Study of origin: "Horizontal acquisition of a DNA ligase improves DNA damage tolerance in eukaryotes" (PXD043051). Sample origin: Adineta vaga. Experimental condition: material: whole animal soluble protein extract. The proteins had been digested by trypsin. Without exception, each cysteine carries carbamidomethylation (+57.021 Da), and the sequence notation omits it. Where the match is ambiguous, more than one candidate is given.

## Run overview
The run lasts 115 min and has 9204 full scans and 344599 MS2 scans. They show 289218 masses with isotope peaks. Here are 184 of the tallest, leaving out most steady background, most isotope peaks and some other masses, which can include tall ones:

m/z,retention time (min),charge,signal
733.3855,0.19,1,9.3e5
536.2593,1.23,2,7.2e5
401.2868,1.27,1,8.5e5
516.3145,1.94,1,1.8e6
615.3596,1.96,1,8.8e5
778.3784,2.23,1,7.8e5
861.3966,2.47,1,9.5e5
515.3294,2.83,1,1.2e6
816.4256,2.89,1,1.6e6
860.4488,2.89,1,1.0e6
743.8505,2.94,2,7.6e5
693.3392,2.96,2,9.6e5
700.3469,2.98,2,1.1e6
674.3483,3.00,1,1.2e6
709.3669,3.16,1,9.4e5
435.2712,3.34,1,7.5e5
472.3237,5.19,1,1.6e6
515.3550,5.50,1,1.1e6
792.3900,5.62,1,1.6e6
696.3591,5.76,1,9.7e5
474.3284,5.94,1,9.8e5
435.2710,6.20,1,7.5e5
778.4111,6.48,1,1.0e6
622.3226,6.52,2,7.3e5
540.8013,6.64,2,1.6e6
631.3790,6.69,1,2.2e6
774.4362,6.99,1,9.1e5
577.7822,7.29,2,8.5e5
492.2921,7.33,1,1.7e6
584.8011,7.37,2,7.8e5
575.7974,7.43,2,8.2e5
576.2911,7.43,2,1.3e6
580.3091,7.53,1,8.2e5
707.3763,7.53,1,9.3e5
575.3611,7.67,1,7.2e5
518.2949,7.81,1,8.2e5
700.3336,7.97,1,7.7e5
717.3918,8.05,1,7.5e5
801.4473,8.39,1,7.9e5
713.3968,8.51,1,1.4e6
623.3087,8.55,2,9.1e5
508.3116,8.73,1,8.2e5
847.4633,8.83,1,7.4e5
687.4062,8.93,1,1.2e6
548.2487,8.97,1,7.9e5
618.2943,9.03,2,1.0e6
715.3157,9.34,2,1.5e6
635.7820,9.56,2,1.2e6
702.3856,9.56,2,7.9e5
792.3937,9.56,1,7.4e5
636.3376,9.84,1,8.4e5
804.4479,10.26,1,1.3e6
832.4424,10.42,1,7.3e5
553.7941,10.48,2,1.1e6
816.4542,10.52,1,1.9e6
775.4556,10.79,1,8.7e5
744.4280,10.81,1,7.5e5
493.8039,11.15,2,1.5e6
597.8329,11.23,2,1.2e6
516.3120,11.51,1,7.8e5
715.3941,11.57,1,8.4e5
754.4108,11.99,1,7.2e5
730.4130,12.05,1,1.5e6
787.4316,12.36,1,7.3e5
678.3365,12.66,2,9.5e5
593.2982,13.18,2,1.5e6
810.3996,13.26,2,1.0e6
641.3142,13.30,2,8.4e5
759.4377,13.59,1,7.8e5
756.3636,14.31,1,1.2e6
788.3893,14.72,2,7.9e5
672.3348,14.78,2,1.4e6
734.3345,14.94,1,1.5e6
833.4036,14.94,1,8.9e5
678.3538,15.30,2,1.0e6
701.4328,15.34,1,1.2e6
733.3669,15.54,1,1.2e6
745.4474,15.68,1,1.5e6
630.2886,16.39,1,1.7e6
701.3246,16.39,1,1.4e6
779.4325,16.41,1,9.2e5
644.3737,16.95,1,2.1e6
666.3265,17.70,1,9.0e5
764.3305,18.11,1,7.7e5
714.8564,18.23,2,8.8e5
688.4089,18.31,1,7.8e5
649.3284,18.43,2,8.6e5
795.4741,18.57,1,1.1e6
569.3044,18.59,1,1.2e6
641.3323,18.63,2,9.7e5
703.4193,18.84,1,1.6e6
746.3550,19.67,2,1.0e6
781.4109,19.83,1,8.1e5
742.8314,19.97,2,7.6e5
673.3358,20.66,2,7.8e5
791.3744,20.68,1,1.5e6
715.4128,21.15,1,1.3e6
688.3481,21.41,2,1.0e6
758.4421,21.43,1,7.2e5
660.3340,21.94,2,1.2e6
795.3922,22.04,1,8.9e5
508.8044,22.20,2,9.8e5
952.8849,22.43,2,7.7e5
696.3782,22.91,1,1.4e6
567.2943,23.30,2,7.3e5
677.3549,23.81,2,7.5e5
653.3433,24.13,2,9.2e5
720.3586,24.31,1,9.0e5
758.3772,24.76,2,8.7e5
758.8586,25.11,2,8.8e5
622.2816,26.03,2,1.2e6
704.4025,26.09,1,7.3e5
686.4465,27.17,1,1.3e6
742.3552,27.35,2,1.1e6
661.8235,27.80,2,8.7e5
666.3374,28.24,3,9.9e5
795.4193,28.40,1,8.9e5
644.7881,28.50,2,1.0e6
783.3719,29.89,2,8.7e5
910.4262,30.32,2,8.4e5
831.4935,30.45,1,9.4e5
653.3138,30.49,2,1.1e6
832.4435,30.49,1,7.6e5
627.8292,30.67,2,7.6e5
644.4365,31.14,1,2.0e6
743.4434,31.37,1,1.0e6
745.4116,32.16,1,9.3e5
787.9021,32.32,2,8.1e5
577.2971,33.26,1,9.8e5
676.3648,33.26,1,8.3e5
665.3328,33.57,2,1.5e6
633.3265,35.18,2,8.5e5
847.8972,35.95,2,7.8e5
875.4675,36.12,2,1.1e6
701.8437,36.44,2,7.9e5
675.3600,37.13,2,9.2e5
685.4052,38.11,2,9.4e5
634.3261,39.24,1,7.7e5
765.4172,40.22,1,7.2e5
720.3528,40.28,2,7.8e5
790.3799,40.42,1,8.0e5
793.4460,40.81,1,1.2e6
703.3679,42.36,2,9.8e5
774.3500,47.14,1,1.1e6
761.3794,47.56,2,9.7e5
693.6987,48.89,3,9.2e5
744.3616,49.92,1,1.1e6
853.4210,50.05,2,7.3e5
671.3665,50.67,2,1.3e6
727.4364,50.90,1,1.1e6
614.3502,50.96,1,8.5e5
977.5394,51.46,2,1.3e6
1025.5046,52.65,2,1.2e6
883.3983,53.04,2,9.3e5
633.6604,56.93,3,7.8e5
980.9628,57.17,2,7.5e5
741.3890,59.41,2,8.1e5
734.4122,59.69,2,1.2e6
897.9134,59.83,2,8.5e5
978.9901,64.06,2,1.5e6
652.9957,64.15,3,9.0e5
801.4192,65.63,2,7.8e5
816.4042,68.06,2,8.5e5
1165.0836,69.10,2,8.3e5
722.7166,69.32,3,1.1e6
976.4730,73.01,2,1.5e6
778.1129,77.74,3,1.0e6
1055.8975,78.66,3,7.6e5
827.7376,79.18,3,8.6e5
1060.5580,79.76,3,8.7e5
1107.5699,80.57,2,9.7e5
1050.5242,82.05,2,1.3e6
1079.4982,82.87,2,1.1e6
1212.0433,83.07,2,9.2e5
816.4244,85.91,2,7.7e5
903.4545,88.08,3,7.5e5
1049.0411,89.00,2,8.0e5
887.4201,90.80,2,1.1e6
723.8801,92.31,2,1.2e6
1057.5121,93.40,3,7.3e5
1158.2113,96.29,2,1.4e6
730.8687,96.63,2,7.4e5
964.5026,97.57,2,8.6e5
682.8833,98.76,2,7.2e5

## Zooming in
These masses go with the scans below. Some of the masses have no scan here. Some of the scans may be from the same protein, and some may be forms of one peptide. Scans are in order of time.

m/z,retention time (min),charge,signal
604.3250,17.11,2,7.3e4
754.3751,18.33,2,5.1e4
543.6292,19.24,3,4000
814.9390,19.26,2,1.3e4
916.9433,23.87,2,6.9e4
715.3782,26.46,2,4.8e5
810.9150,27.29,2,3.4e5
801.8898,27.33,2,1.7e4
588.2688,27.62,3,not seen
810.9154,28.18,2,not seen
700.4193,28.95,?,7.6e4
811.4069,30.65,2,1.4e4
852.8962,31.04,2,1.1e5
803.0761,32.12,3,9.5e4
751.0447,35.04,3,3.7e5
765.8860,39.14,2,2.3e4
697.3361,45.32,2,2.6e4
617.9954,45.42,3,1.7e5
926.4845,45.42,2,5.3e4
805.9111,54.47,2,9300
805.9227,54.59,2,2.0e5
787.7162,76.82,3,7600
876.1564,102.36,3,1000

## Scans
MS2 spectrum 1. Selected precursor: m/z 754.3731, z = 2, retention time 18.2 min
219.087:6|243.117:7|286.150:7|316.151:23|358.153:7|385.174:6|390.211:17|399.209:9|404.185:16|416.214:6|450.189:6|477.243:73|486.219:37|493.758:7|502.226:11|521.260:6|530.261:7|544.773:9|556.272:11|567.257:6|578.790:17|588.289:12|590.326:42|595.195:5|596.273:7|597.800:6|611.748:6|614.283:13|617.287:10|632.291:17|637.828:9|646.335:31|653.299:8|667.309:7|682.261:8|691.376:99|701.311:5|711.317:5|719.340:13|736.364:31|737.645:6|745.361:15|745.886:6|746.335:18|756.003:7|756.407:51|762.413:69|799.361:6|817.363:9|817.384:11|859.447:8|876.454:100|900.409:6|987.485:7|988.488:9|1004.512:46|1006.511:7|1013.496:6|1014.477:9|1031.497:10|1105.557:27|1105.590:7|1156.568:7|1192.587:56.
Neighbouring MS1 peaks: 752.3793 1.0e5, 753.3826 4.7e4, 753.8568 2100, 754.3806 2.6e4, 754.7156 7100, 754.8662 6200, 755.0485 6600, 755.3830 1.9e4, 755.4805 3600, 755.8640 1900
Best candidate: SEVSTQNATLSSQR
P(correct): 99%
Other possibilities: none in contention
Protein: Myosin heavy chain (OXD698_LOCUS19100, A0A819C699, Adineta steineri)
Peak labels: y3 +SQR 390.211, y4 +S 477.243, y5 +L 590.326, y6 +T 691.376, y7 +A 762.413, y8 +N 876.454, y9 +Q 1004.512, y10 +T 1105.557, y11 +S 1192.587, y12^2 +V 646.335, b3 +SEV 316.151, b6 +STQ 632.291, b7 +N 746.335, b8 +A 817.363, b10 +TL 1031.497, y2-17 286.150, y9-17 987.485, y9-18^2 493.758, y10-17^2 544.773, y11-17^2 588.289, y12-17^2 637.828, b4-18 385.174, b5-18 486.219, b6-18 614.283, b8-18 799.361, b9-18 900.409, b10-18 1013.496, b10-17 1014.477, precursor-18^2 745.361, internal VSTQ 416.214

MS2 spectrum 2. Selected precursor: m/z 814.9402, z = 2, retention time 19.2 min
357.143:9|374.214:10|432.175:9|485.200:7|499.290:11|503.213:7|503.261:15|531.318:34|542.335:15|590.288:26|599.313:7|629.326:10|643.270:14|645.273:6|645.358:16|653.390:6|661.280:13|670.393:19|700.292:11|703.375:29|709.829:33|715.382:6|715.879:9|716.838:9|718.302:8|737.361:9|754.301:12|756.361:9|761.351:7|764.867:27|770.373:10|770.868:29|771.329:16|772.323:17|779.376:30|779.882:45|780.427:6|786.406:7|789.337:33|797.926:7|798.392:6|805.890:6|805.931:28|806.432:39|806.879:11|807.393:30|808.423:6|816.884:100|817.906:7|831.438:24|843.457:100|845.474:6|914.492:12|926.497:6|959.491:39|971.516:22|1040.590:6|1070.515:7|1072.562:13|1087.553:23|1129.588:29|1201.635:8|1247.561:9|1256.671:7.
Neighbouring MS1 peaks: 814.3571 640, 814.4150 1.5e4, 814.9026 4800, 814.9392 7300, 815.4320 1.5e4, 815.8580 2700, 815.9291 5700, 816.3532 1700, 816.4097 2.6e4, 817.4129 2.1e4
Best candidate: AKTQLQQQLSEAQR
P(correct): 99%
Other possibilities: none in contention
Protein: Myosin heavy chain (OXD698_LOCUS19100, A0A819C699, Adineta steineri)
Peak labels: y3 +AQR 374.214, y4 +E 503.261, y5 +S 590.288, y6 +L 703.375, y7 +Q 831.438, y8 +Q 959.491, y9 +Q 1087.553, y12^2 +TQL 715.382, b5 542.335, b6 +Q 670.393, b8 +QQ 926.497, y9-17 1070.515, b7-18 780.427, precursor-18^2 805.931, precursor-17^2 806.432, y12^2 13C 715.879

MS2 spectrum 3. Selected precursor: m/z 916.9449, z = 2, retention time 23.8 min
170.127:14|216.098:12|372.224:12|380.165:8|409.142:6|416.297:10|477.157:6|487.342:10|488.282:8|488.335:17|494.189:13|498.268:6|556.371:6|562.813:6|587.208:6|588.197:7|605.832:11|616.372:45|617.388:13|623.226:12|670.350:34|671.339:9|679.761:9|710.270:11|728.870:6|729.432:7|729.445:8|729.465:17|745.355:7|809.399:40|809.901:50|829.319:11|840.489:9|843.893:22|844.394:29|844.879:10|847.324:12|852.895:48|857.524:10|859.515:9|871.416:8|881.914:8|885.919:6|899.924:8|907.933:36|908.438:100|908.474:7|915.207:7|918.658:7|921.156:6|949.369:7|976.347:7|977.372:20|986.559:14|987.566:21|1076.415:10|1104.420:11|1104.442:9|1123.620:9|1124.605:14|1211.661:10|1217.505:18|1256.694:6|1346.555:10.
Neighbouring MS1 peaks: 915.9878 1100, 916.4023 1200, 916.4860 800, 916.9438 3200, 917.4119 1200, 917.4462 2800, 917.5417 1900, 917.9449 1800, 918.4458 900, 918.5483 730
Best candidate: unidentified

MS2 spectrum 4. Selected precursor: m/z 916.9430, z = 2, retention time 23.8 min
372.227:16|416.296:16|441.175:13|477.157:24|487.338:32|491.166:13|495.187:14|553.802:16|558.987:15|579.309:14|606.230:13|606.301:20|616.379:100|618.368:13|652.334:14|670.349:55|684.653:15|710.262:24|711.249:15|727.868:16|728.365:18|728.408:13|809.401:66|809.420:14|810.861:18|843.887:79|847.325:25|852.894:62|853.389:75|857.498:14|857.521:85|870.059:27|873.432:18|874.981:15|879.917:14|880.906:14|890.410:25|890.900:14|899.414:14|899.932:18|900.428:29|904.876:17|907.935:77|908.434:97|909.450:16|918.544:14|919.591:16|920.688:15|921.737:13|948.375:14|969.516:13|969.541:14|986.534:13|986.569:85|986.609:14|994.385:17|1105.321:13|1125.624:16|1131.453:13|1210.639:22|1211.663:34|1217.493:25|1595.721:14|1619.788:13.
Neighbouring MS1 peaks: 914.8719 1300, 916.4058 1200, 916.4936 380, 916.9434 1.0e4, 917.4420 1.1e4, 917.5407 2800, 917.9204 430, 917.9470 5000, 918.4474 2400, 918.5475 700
Best candidate: none found

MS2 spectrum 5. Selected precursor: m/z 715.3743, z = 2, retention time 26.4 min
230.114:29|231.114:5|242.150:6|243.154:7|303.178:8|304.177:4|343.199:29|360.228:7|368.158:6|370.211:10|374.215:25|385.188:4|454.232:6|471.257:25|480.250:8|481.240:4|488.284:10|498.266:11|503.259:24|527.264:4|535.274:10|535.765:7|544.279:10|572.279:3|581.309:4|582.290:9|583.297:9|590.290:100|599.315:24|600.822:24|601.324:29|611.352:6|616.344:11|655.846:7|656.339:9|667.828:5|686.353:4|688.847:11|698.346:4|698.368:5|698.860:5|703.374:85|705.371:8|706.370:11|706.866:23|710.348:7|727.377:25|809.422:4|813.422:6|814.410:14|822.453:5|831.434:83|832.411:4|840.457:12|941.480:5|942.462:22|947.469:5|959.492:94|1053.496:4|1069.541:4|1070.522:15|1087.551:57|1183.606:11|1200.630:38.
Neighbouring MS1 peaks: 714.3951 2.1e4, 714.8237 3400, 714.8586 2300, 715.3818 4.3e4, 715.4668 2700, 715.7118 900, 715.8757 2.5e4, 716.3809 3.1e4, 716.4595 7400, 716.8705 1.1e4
Compared with scan 2, the neutral mass is about 199.13 Da lighter. Recurring here: that scan's y3, y4, y5, y6, y7, y8 and y9. Shifted by that mass: that scan's b5 to 343.199 (b3 here), b6 to 471.257 (b4 here), b8 to 727.377 (b6 here).
Best candidate: TQLQQQLSEAQR
P(correct): 99%
Other possibilities: none in contention
Protein: Myosin heavy chain (OXD698_LOCUS19100, A0A819C699, Adineta steineri)
Peak labels: y2 +QR 303.178, y3 +A 374.215, y4 +E 503.259, y5 +S 590.290, y6 +L 703.374, y7 +Q 831.434, y8 +Q 959.492, y8^2 480.250, y9 +Q 1087.551, y9^2 544.279, y10 +L 1200.630, y10^2 600.822, b2 +TQ 230.114, b3 +L 343.199, b4 +Q 471.257, b5 +Q 599.315, b6 +Q 727.377, b7 +L 840.457, y5-18 572.279, y6-17 686.353, y7-18 813.422, y7-17 814.410, y8-18 941.480, y8-17 942.462, y9-18 1069.541, y9-17 1070.522, y9-18^2 535.274, y9-17^2 535.765, y10-17 1183.606, y11-18^2 655.846, y11-17^2 656.339, b4-17 454.232, b5-18 581.309, b5-17 582.290, b6-17 710.348, b7-18 822.453, precursor-18^2 706.370, precursor-17^2 706.866, internal QL 242.150, internal QLQ 370.211, internal QLQQ 498.266, y10^2 13C 601.324

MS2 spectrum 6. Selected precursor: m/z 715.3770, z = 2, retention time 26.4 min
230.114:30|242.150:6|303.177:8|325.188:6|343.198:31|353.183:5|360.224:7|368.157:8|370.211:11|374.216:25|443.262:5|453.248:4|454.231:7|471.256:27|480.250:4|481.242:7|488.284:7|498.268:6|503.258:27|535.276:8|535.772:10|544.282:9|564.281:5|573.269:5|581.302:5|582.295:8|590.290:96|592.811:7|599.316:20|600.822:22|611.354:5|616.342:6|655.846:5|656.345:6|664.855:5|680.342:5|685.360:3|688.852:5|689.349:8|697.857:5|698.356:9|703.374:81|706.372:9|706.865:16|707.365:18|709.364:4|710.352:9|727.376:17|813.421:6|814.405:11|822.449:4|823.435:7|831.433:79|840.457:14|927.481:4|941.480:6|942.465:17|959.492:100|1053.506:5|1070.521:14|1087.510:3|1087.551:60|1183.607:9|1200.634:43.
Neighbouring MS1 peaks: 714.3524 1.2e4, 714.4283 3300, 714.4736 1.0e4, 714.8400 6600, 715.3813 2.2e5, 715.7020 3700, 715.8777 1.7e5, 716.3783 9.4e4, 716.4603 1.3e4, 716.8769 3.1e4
The same precursor as scan 5 and at about the same time. Shared peaks include scan 5's y6, y7, y8, y8^2, y9, y9^2, y10 and y10^2.
Best candidate: TQLQQQLSEAQR
P(correct): 99%
Other possibilities: none in contention
Protein: Myosin heavy chain (OXD698_LOCUS19100, A0A819C699, Adineta steineri)
Peak labels: y2 +QR 303.177, y3 +A 374.216, y4 +E 503.258, y5 +S 590.290, y6 +L 703.374, y7 +Q 831.433, y8 +Q 959.492, y8^2 480.250, y9 +Q 1087.551, y9^2 544.282, y10 +L 1200.634, y10^2 600.822, y11^2 +Q 664.855, b2 +TQ 230.114, b3 +L 343.198, b4 +Q 471.256, b5 +Q 599.316, b6 +Q 727.376, b7 +L 840.457, y5-17 573.269, y6-18 685.360, y7-18 813.421, y7-17 814.405, y8-18 941.480, y8-17 942.465, y9-17 1070.521, y9-18^2 535.276, y10-17 1183.607, y11-18^2 655.846, b3-18 325.188, b4-18 453.248, b4-17 454.231, b5-18 581.302, b5-17 582.295, b6-18 709.364, b6-17 710.352, b7-18 822.449, b7-17 823.435, a4 443.262, precursor-18^2 706.372, precursor-17^2 706.865, internal QL 242.150, internal QLQ 370.211, internal QLQQ 498.268, y11-18^2 13C 656.345, precursor-17^2 13C 707.365

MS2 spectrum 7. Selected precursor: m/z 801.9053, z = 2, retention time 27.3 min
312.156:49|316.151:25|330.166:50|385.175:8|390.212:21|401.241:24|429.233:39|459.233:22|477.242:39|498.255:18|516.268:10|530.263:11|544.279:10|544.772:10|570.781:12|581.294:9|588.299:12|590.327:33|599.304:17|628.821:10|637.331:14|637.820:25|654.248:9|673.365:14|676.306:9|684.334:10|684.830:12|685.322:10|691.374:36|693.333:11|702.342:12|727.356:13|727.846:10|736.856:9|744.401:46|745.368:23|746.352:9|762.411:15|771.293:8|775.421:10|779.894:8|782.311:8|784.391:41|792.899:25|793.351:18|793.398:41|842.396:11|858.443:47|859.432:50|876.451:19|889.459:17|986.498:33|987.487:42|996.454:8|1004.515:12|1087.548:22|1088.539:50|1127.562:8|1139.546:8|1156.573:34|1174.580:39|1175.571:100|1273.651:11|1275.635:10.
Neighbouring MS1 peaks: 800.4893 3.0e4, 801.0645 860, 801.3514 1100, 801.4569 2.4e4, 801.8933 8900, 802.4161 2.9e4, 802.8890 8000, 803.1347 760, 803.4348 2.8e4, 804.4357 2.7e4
Best candidate: unknown

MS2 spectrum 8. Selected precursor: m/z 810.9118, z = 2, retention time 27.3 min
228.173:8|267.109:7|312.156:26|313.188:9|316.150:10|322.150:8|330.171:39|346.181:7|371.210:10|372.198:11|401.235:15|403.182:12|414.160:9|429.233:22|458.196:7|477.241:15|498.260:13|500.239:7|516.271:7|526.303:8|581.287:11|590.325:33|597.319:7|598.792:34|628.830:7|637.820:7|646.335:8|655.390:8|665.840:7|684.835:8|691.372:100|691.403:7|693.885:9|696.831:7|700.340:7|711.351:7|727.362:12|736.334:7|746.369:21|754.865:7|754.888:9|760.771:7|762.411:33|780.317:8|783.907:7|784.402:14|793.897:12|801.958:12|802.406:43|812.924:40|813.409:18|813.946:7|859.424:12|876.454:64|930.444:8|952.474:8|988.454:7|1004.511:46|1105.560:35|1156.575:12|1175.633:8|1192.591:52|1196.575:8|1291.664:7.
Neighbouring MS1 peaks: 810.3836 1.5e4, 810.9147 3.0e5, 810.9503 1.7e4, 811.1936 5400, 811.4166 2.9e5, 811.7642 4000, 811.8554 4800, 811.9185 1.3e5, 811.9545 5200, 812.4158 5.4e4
Relative to scan 1, this peptide measures about 113.08 Da heavier. Shared peaks include that scan's y5, y6, y7, y8, y9, y10, y11 and y12^2. Shifted by that mass: that scan's b3 to 429.233 (b4 here), b7 to 859.424 (b8 here), b8 to 930.444 (b9 here).
Best candidate: ISEVSTQNATLSSQR
P(correct): 99%
Other possibilities: none in contention
Protein: Myosin heavy chain (OXD698_LOCUS19100, A0A819C699, Adineta steineri)
Peak labels: y4 477.241, y5 +L 590.325, y6 +T 691.372, y7 +A 762.411, y8 +N 876.454, y9 +Q 1004.511, y10 +T 1105.560, y11 +S 1192.591, y12 +V 1291.664, y12^2 646.335, b3 +ISE 330.171, b4 +V 429.233, b5 +S 516.271, b8 +TQN 859.424, b9 +A 930.444, y3-18 372.198, y12-17^2 637.820, b3-18 312.156, b5-18 498.260, b7-18 727.362, precursor-17^2 802.406, internal SEV 316.150, internal SEVS 403.182

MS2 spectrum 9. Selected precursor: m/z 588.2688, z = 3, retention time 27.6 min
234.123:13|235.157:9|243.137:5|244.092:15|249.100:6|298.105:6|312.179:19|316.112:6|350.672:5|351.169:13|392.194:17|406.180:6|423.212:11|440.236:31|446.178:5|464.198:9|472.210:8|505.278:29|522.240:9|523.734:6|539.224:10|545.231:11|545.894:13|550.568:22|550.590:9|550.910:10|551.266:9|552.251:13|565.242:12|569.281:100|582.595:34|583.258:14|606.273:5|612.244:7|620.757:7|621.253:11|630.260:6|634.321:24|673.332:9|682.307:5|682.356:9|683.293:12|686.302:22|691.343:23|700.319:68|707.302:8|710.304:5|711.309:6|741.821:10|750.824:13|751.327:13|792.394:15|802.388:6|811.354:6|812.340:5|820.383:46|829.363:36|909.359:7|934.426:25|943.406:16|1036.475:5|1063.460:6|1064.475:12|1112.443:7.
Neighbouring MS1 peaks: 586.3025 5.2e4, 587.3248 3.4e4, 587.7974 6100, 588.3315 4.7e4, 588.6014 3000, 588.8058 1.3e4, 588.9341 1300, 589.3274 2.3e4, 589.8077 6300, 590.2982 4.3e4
Best candidate: IHELES(-h2o)ENEMEQHR
P(correct): 35%
Other possibilities: IHE(-h2o)LESENEMEQHR 25%; IHELE(-h2o)SENEMEQHR 25%
Protein: Myosin heavy chain (OXD698_LOCUS19100, A0A819C699, Adineta steineri)
Peak labels (first sequence): y2 +HR 312.179, y3 +Q 440.236, y4 +E 569.281, y5 +M 700.319, y6 +E 829.363, y7 +N 943.406, y7^2 472.210, y13^3 550.568, b6 691.343, b7 +E 820.383, b8 +N 934.426, y3-17 423.212, y4-18 551.266, y4-17 552.251, y5-18 682.307, y5-17 683.293, y6-18 811.354, y6-17 812.340, y6-18^2 406.180, b6-18 673.332, a7 792.394, precursor-17^3 582.595, internal EN 244.092

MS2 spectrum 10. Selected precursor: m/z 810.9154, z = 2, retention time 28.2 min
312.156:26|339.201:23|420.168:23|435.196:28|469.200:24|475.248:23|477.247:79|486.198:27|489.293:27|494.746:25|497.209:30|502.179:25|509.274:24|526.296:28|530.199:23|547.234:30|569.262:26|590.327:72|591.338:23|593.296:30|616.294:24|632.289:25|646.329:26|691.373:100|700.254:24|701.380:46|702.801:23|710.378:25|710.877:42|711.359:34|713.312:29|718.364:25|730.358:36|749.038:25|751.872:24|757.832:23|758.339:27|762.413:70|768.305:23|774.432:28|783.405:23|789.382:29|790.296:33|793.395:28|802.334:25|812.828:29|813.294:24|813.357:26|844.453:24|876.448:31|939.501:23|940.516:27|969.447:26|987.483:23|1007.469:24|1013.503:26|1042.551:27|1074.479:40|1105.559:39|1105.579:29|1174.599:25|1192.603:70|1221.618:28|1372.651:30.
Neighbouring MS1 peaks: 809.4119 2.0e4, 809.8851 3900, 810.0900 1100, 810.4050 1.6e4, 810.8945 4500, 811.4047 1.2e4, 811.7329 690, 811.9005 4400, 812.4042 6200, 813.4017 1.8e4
Same precursor as scan 8. Shared peaks include scan 8's y4, y5, y6, y7, y8, y10, y11 and y12^2.
Best candidate: ISEVSTQNATLSSQR
P(correct): 99%
Other possibilities: none in contention
Protein: Myosin heavy chain (OXD698_LOCUS19100, A0A819C699, Adineta steineri)
Peak labels: y4 477.247, y5 +L 590.327, y6 +T 691.373, y7 +A 762.413, y8 +N 876.448, y10 +TQ 1105.559, y11 +S 1192.603, y12^2 +V 646.329, y9-17 987.483, y11-18 1174.599, b3-18 312.156, b10-18 1013.503

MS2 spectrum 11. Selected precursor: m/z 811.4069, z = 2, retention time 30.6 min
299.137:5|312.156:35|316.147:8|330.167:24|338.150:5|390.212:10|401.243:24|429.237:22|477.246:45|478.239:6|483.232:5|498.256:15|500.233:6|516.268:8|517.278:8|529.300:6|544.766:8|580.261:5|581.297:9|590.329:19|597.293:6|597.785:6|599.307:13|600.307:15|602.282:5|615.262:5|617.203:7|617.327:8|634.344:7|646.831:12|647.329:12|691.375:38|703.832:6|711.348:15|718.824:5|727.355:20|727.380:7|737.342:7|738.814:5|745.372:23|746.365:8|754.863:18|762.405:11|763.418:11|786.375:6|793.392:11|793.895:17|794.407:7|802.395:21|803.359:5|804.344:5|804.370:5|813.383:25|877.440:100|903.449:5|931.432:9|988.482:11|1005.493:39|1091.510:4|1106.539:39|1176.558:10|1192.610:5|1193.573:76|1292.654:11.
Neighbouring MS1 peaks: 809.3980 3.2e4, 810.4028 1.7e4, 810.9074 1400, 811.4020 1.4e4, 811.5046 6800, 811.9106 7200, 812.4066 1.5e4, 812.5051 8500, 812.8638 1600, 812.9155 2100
Compared with scan 10, this peptide measures about 0.98 Da heavier. Shared peaks include that scan's y4, y5, y6 and y7. Shifted by that mass, divided by the ion's charge: that scan's y8 to 877.440, y10 to 1106.539, y11 to 1193.573, y12^2 to 646.831.
Best candidate: ISEVSTQN(deam)ATLSSQR
P(correct): 98%
Other possibilities: none in contention
Protein: Myosin heavy chain (OXD698_LOCUS19100, A0A819C699, Adineta steineri)
Peak labels: y3 +SQR 390.212, y4 +S 477.246, y5 +L 590.329, y6 +T 691.375, y7 +A 762.405, y8 +N(deam) 877.440, y9 +Q 1005.493, y10 +T 1106.539, y11 +S 1193.573, y11^2 597.293, y12 +V 1292.654, y12^2 646.831, y13^2 +E 711.348, y14^2 +S 754.863, b3 +ISE 330.167, b4 +V 429.237, b5 +S 516.268, b7 +TQ 745.372, b9 +N(deam)A 931.432, y9-17 988.482, y10-18^2 544.766, y11-17 1176.558, y14-17^2 746.365, b3-18 312.156, b5-18 498.256, b6-18 599.307, b7-18 727.355, a4 401.243, a9 903.449, precursor-18^2 802.395, y12^2 13C 647.329

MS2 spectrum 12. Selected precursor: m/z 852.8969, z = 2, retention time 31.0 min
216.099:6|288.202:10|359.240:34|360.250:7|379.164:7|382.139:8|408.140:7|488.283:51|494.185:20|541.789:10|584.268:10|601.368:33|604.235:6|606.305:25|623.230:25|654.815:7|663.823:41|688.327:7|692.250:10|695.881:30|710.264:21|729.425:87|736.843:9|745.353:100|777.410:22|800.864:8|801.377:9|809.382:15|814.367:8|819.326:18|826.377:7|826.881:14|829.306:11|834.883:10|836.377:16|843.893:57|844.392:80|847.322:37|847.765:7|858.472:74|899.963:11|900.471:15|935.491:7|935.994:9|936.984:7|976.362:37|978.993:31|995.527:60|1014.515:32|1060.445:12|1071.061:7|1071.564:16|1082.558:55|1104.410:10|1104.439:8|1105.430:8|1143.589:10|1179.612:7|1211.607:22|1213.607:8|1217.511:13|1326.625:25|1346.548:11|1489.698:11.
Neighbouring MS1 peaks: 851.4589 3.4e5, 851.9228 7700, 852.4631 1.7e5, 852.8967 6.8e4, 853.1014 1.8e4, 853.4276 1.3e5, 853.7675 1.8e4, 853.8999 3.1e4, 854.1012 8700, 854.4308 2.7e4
Best candidate: no peptide assigned

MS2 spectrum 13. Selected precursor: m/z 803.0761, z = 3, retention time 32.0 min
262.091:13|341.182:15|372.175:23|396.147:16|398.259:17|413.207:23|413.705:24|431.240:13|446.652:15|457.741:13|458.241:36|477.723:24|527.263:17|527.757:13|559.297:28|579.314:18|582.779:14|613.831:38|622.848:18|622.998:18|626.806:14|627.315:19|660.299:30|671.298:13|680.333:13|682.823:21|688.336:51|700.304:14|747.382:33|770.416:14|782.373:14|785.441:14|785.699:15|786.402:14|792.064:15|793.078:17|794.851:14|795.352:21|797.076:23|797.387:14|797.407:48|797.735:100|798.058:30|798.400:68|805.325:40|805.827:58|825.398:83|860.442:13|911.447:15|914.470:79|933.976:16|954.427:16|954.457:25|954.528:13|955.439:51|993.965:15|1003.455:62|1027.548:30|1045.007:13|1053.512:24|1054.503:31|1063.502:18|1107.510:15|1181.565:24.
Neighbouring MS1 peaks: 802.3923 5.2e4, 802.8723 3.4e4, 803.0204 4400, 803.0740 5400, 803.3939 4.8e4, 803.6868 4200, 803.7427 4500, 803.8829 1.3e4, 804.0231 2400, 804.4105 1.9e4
Best candidate: RLQQ(-nh3)SVSELTTQVEHEQQQR
P(correct): 25%
Other possibilities: RLQ(-nh3)QSVSELTTQVEHEQQQR 10%
Protein: Myosin heavy chain (OXD698_LOCUS19100, A0A819C699, Adineta steineri), if the peptide is right
Peak labels (first sequence): y3 +QQR 431.240, y4 +Q 559.297, y5 +E 688.336, y6 +H 825.398, y6^2 413.207, y7 +E 954.427, y7^2 477.723, y8 +V 1053.512, y8^2 527.263, y9 +Q 1181.565, b3 +RLQ 398.259, b8 911.447, b11^2 +LTT 613.831, b15^2 860.442, y5-17 671.298, y9-17^2 582.779, precursor-18^3 797.076, precursor-17^3 797.387, y6^2 13C 413.705, precursor-18^3 13C 797.407, precursor-18^3 13C2 797.735

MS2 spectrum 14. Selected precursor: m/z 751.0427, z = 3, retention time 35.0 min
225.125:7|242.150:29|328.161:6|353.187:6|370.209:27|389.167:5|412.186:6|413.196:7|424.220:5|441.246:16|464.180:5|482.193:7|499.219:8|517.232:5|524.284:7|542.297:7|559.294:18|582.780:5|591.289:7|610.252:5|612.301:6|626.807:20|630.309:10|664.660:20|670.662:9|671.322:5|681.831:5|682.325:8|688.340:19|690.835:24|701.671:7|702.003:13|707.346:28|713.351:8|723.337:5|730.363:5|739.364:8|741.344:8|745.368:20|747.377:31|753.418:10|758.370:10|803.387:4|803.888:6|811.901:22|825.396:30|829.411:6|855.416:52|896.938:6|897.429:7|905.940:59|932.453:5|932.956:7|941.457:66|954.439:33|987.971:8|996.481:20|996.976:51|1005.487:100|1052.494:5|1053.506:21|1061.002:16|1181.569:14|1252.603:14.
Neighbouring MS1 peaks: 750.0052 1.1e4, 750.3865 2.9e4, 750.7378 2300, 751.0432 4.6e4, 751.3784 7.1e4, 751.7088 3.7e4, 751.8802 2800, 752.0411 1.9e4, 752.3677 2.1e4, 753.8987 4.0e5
Best candidate: no reliable match

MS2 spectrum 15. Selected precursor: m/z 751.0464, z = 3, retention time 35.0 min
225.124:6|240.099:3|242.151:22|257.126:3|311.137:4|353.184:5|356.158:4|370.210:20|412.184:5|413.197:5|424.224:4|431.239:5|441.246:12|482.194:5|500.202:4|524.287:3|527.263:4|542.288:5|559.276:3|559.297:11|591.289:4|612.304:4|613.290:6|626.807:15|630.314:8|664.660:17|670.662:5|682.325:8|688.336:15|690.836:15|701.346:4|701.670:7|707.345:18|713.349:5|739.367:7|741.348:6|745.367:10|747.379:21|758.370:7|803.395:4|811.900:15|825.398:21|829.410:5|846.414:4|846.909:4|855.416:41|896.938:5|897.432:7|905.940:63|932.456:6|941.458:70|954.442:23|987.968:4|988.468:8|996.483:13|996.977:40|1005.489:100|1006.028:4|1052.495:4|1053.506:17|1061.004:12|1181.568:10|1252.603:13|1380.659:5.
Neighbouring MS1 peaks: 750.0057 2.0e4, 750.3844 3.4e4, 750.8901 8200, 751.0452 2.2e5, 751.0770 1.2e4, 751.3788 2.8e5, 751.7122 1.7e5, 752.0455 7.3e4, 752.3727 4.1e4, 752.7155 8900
Best candidate: none found

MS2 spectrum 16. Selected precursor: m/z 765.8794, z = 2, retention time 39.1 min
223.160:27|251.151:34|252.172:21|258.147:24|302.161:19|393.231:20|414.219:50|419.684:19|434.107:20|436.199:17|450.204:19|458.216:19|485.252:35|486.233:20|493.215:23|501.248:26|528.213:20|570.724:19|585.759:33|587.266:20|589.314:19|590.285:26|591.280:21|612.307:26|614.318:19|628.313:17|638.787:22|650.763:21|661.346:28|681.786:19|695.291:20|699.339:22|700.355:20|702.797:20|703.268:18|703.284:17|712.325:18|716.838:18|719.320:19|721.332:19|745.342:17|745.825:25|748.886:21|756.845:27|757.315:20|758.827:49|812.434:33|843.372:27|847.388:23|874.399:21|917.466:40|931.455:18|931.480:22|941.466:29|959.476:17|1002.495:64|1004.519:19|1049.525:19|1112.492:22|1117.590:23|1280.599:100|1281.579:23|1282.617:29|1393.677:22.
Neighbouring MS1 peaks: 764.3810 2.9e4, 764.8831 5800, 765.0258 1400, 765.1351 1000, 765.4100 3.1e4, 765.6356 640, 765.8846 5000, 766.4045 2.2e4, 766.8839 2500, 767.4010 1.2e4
Best candidate: HLYADVIEEEGAGK
P(correct): 99%
Other possibilities: none in contention
Protein: Myosin heavy chain (OXD698_LOCUS19100, A0A819C699, Adineta steineri)
Peak labels: y6 590.285, y7 +E 719.320, y9 +VI 931.480, y12 +YAD 1280.599, y13 +L 1393.677, b2 +HL 251.151, b3 +Y 414.219, b4 +A 485.252, b6 +DV 699.339, b7 +I 812.434, b8 +E 941.466, y3-17 258.147, b10-18^2 591.280, a2 223.160

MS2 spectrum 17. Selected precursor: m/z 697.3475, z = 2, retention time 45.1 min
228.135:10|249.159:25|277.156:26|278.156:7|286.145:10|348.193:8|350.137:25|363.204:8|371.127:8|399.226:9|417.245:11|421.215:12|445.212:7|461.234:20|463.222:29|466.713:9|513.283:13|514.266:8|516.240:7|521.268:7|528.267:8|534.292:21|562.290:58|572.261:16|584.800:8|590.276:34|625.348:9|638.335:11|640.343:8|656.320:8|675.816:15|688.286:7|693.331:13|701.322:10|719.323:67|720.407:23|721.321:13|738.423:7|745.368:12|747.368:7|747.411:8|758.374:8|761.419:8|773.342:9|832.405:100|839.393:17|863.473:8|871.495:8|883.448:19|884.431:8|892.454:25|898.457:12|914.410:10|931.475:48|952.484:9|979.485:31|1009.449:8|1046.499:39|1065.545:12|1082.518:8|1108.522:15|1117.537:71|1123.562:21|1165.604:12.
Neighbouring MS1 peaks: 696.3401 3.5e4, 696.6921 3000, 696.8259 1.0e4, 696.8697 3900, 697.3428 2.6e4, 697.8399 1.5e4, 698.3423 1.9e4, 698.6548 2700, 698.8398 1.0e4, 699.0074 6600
Relative to scan 16, this peptide measures about 137.06 Da lighter. Shared peaks include scan 16's y6, y7 and y9. Shifted by that mass: that scan's b3 to 277.156 (b2 here), b4 to 348.193 (b3 here).
Best candidate: LYADVIEEEGAGK
P(correct): 99%
Other possibilities: none in contention
Protein: Myosin heavy chain (OXD698_LOCUS19100, A0A819C699, Adineta steineri)
Peak labels: y5 461.234, y6 +E 590.276, y7 +E 719.323, y8 +I 832.405, y9 +V 931.475, y10 +D 1046.499, y11 +A 1117.537, b2 +LY 277.156, b3 +A 348.193, b4 +D 463.222, b5 +V 562.290, y6-18 572.261, b4-18 445.212, a2 249.159, a5 534.292, internal YAD 350.137, internal ADVI 399.226

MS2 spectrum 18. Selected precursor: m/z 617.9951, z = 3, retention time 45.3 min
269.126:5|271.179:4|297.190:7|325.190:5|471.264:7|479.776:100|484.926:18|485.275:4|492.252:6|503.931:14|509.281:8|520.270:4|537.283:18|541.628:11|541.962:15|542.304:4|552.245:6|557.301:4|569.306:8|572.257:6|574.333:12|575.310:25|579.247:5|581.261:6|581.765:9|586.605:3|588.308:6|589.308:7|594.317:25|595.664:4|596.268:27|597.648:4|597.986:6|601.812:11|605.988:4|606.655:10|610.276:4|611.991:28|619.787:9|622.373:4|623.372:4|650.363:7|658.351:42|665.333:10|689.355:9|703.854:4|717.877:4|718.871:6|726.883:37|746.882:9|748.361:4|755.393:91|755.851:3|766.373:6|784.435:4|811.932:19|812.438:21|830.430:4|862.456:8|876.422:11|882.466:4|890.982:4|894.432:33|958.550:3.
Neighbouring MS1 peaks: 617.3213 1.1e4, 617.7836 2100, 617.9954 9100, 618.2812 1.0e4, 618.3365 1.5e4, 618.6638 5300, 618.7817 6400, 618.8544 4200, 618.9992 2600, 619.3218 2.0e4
Best candidate: AGTLGHLEDLRDQALS(fo)K
P(correct): 85%
Other possibilities: none in contention
Protein: Myosin heavy chain (OXD698_LOCUS19100, A0A819C699, Adineta steineri)
Peak labels: y5 574.333, y6 +D 689.355, y8 +LR 958.550, y8^2 479.776, y10^2 +ED 601.812, y11^2 +L 658.351, y12^2 +H 726.883, y13^2 +G 755.393, y14^2 +L 811.932, y14^3 541.628, y15^2 +T 862.456, y15^3 575.310, y16^2 +G 890.982, y16^3 594.317, b6 537.283, b7 +L 650.363, b9 +ED 894.432, b13^2 703.854, y5-17 557.301, y8-17^2 471.264, y12-18^2 717.877, y13-17^2 746.882, y16-17^2 882.466, b4-18 325.190, b9-18 876.422, a7 622.373, precursor-18^3 611.991, y14^3 13C 541.962, y14^2 13C 812.438

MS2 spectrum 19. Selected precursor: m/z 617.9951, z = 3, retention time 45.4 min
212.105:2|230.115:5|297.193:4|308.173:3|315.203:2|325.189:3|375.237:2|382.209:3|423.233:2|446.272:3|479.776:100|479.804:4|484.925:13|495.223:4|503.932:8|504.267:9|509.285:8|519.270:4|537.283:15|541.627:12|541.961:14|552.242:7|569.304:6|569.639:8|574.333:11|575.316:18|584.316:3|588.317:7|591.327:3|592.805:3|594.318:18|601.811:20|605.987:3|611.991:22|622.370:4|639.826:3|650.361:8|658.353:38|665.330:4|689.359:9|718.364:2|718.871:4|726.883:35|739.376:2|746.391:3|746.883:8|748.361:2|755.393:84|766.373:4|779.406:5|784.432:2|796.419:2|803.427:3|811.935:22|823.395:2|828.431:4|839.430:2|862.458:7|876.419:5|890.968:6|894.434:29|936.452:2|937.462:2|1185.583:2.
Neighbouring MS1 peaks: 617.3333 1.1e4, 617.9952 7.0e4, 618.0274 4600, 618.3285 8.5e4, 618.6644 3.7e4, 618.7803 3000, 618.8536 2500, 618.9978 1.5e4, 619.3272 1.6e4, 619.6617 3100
Same precursor as scan 18 and at about the same time. Recurring here: scan 18's y11^2, y12^2, y13^2, y14^2, y14^3, y15^2, y16^2 and y16^3.
Best candidate: AGTLGHLEDLRDQALS(fo)K
P(correct): 85%
Other possibilities: none in contention
Protein: Myosin heavy chain (OXD698_LOCUS19100, A0A819C699, Adineta steineri)
Peak labels: y4 446.272, y5 +Q 574.333, y6 +D 689.359, y7^2 +R 423.233, y8^2 +L 479.776, y10^2 +ED 601.811, y11^2 +L 658.353, y12^2 +H 726.883, y13^2 +G 755.393, y14^2 +L 811.935, y14^3 541.627, y15^2 +T 862.458, y16^2 +G 890.968, y16^3 594.318, b3 +AGT 230.115, b6 +LGH 537.283, b7 +L 650.361, b8 +E 779.406, b9 +D 894.434, b10^2 +L 504.267, b12^2 +RD 639.826, b14^2 +QA 739.376, y7-17 828.431, y10-17 1185.583, y10-18^2 592.805, y12-17^2 718.364, y13-18^2 746.391, y13-17^2 746.883, y14-17^2 803.427, b3-18 212.105, b4-18 325.189, b5-18 382.209, b6-18 519.270, b9-18 876.419, a6 509.285, a7 622.370, precursor-18^3 611.991, internal LGH 308.173, internal HLED 495.223, y14^3 13C 541.961

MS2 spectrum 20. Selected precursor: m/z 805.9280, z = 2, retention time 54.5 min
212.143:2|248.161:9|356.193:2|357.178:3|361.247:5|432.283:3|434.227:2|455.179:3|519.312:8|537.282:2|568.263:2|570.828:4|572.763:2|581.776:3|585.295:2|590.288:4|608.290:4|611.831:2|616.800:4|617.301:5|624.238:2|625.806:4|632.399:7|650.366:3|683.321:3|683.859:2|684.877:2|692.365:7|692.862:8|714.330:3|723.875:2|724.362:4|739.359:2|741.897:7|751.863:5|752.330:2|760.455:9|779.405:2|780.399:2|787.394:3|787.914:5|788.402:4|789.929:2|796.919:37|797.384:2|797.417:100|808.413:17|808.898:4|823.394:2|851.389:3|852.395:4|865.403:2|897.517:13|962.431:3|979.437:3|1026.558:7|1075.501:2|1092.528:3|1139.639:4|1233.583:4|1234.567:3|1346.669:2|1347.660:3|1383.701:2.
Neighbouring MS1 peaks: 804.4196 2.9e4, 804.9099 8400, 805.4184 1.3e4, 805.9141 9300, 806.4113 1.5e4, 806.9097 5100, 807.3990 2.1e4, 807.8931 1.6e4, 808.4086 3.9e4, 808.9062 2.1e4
Best candidate: no reliable match

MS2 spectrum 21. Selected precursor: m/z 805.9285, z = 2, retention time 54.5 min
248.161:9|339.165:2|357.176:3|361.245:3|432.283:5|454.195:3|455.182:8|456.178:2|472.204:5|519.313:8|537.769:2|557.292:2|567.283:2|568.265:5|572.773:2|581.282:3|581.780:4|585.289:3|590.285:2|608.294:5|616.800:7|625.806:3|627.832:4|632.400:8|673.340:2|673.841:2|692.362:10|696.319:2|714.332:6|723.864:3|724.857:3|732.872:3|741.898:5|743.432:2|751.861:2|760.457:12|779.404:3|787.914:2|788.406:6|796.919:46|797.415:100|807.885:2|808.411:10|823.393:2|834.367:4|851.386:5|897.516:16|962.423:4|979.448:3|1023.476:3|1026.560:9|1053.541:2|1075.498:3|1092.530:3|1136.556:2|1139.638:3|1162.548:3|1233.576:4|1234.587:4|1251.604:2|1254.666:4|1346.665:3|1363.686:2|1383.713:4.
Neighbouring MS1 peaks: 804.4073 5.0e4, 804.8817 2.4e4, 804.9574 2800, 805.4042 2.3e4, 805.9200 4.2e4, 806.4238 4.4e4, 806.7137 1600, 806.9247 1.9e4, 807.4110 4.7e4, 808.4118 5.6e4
Best candidate: no reliable match

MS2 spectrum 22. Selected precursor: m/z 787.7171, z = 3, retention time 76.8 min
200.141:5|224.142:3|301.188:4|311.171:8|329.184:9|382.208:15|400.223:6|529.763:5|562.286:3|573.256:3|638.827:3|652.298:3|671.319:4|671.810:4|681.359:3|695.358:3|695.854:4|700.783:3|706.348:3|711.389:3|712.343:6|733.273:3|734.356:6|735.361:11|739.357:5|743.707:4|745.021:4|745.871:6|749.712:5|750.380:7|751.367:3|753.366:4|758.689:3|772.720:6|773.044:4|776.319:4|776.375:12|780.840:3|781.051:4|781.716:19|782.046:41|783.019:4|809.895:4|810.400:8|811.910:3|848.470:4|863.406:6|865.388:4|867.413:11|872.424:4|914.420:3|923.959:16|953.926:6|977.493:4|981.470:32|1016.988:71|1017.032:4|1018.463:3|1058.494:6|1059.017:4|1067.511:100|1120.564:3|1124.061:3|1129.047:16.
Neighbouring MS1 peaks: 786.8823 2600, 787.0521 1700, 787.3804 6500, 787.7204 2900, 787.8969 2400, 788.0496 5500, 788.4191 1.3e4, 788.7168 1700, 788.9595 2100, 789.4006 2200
Best candidate: NLTADLDQTREQLEEELESK
P(correct): 99%
Other possibilities: none in contention
Protein: Myosin heavy chain (OXD698_LOCUS19100, A0A819C699, Adineta steineri)
Peak labels: y6 734.356, y7 +E 863.406, y11^2 695.358, y12^2 +T 745.871, y13^2 +Q 809.895, y14^2 +D 867.413, y15^2 +L 923.959, y16^2 +D 981.470, y17^2 +A 1016.988, y18^2 +T 1067.511, y19^2 +L 1124.061, b3 +NLT 329.184, b4 +A 400.223, y18-18^2 1058.494, y18-17^2 1059.017, b3-18 311.171, b4-18 382.208, a2 200.141, a3 301.188, precursor-18^3 781.716, precursor-17^3 782.046, y11^2 13C 695.854, y13^2 13C 810.400

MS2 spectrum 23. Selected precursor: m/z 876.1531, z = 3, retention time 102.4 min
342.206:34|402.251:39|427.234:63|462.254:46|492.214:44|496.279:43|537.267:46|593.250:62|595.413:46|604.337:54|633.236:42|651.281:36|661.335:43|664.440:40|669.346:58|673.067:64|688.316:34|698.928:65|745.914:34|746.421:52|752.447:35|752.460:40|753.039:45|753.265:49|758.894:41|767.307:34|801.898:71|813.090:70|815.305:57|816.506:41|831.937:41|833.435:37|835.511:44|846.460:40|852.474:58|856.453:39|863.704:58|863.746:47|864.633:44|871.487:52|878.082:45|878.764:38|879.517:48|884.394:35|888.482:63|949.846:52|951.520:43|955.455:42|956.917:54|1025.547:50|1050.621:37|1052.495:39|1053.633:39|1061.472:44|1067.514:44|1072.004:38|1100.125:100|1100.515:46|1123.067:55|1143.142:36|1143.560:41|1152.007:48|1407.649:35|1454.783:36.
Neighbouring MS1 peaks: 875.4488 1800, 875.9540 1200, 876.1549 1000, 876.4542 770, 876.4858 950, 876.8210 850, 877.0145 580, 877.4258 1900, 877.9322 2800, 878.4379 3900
Best candidate: unknown

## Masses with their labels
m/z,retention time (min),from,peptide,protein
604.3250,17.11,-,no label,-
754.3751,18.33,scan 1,SEVSTQNATLSSQR,Myosin heavy chain (A0A819C699)
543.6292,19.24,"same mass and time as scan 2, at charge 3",AKTQLQQQLSEAQR,Myosin heavy chain (A0A819C699)
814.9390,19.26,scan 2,AKTQLQQQLSEAQR,Myosin heavy chain (A0A819C699)
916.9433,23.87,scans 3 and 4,no label,-
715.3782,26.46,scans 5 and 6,TQLQQQLSEAQR,Myosin heavy chain (A0A819C699)
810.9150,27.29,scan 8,ISEVSTQNATLSSQR,Myosin heavy chain (A0A819C699)
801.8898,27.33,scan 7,no label,-
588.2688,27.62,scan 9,IHELES(-h2o)ENEMEQHR (site uncertain),Myosin heavy chain (A0A819C699)
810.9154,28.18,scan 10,ISEVSTQNATLSSQR,Myosin heavy chain (A0A819C699)
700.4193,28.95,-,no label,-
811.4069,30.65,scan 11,ISEVSTQN(deam)ATLSSQR,Myosin heavy chain (A0A819C699)
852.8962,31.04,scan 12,no label,-
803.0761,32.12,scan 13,RLQQ(-nh3)SVSELTTQVEHEQQQR (only a guess),"Myosin heavy chain (A0A819C699), if the peptide is right"
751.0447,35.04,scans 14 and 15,no label,-
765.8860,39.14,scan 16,HLYADVIEEEGAGK,Myosin heavy chain (A0A819C699)
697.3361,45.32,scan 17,LYADVIEEEGAGK,Myosin heavy chain (A0A819C699)
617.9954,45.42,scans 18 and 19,AGTLGHLEDLRDQALS(fo)K,Myosin heavy chain (A0A819C699)
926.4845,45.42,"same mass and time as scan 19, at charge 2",AGTLGHLEDLRDQALS(fo)K,Myosin heavy chain (A0A819C699)
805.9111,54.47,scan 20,no label,-
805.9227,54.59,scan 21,no label,-
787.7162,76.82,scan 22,NLTADLDQTREQLEEELESK,Myosin heavy chain (A0A819C699)
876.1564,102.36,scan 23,no label,-

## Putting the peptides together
- Scans 1, 2, 5, 6, 8, 9, 10, 11, 16, 17, 18, 19 and 22: 9 peptides of Myosin heavy chain (OXD698_LOCUS19100, A0A819C699, Adineta steineri). These scans cover residues 621-634, 766-782, 1303-1316, 1334-1353, 1712-1726 and 1818-1831 of its 1958 residues. Scan 13 may belong here too.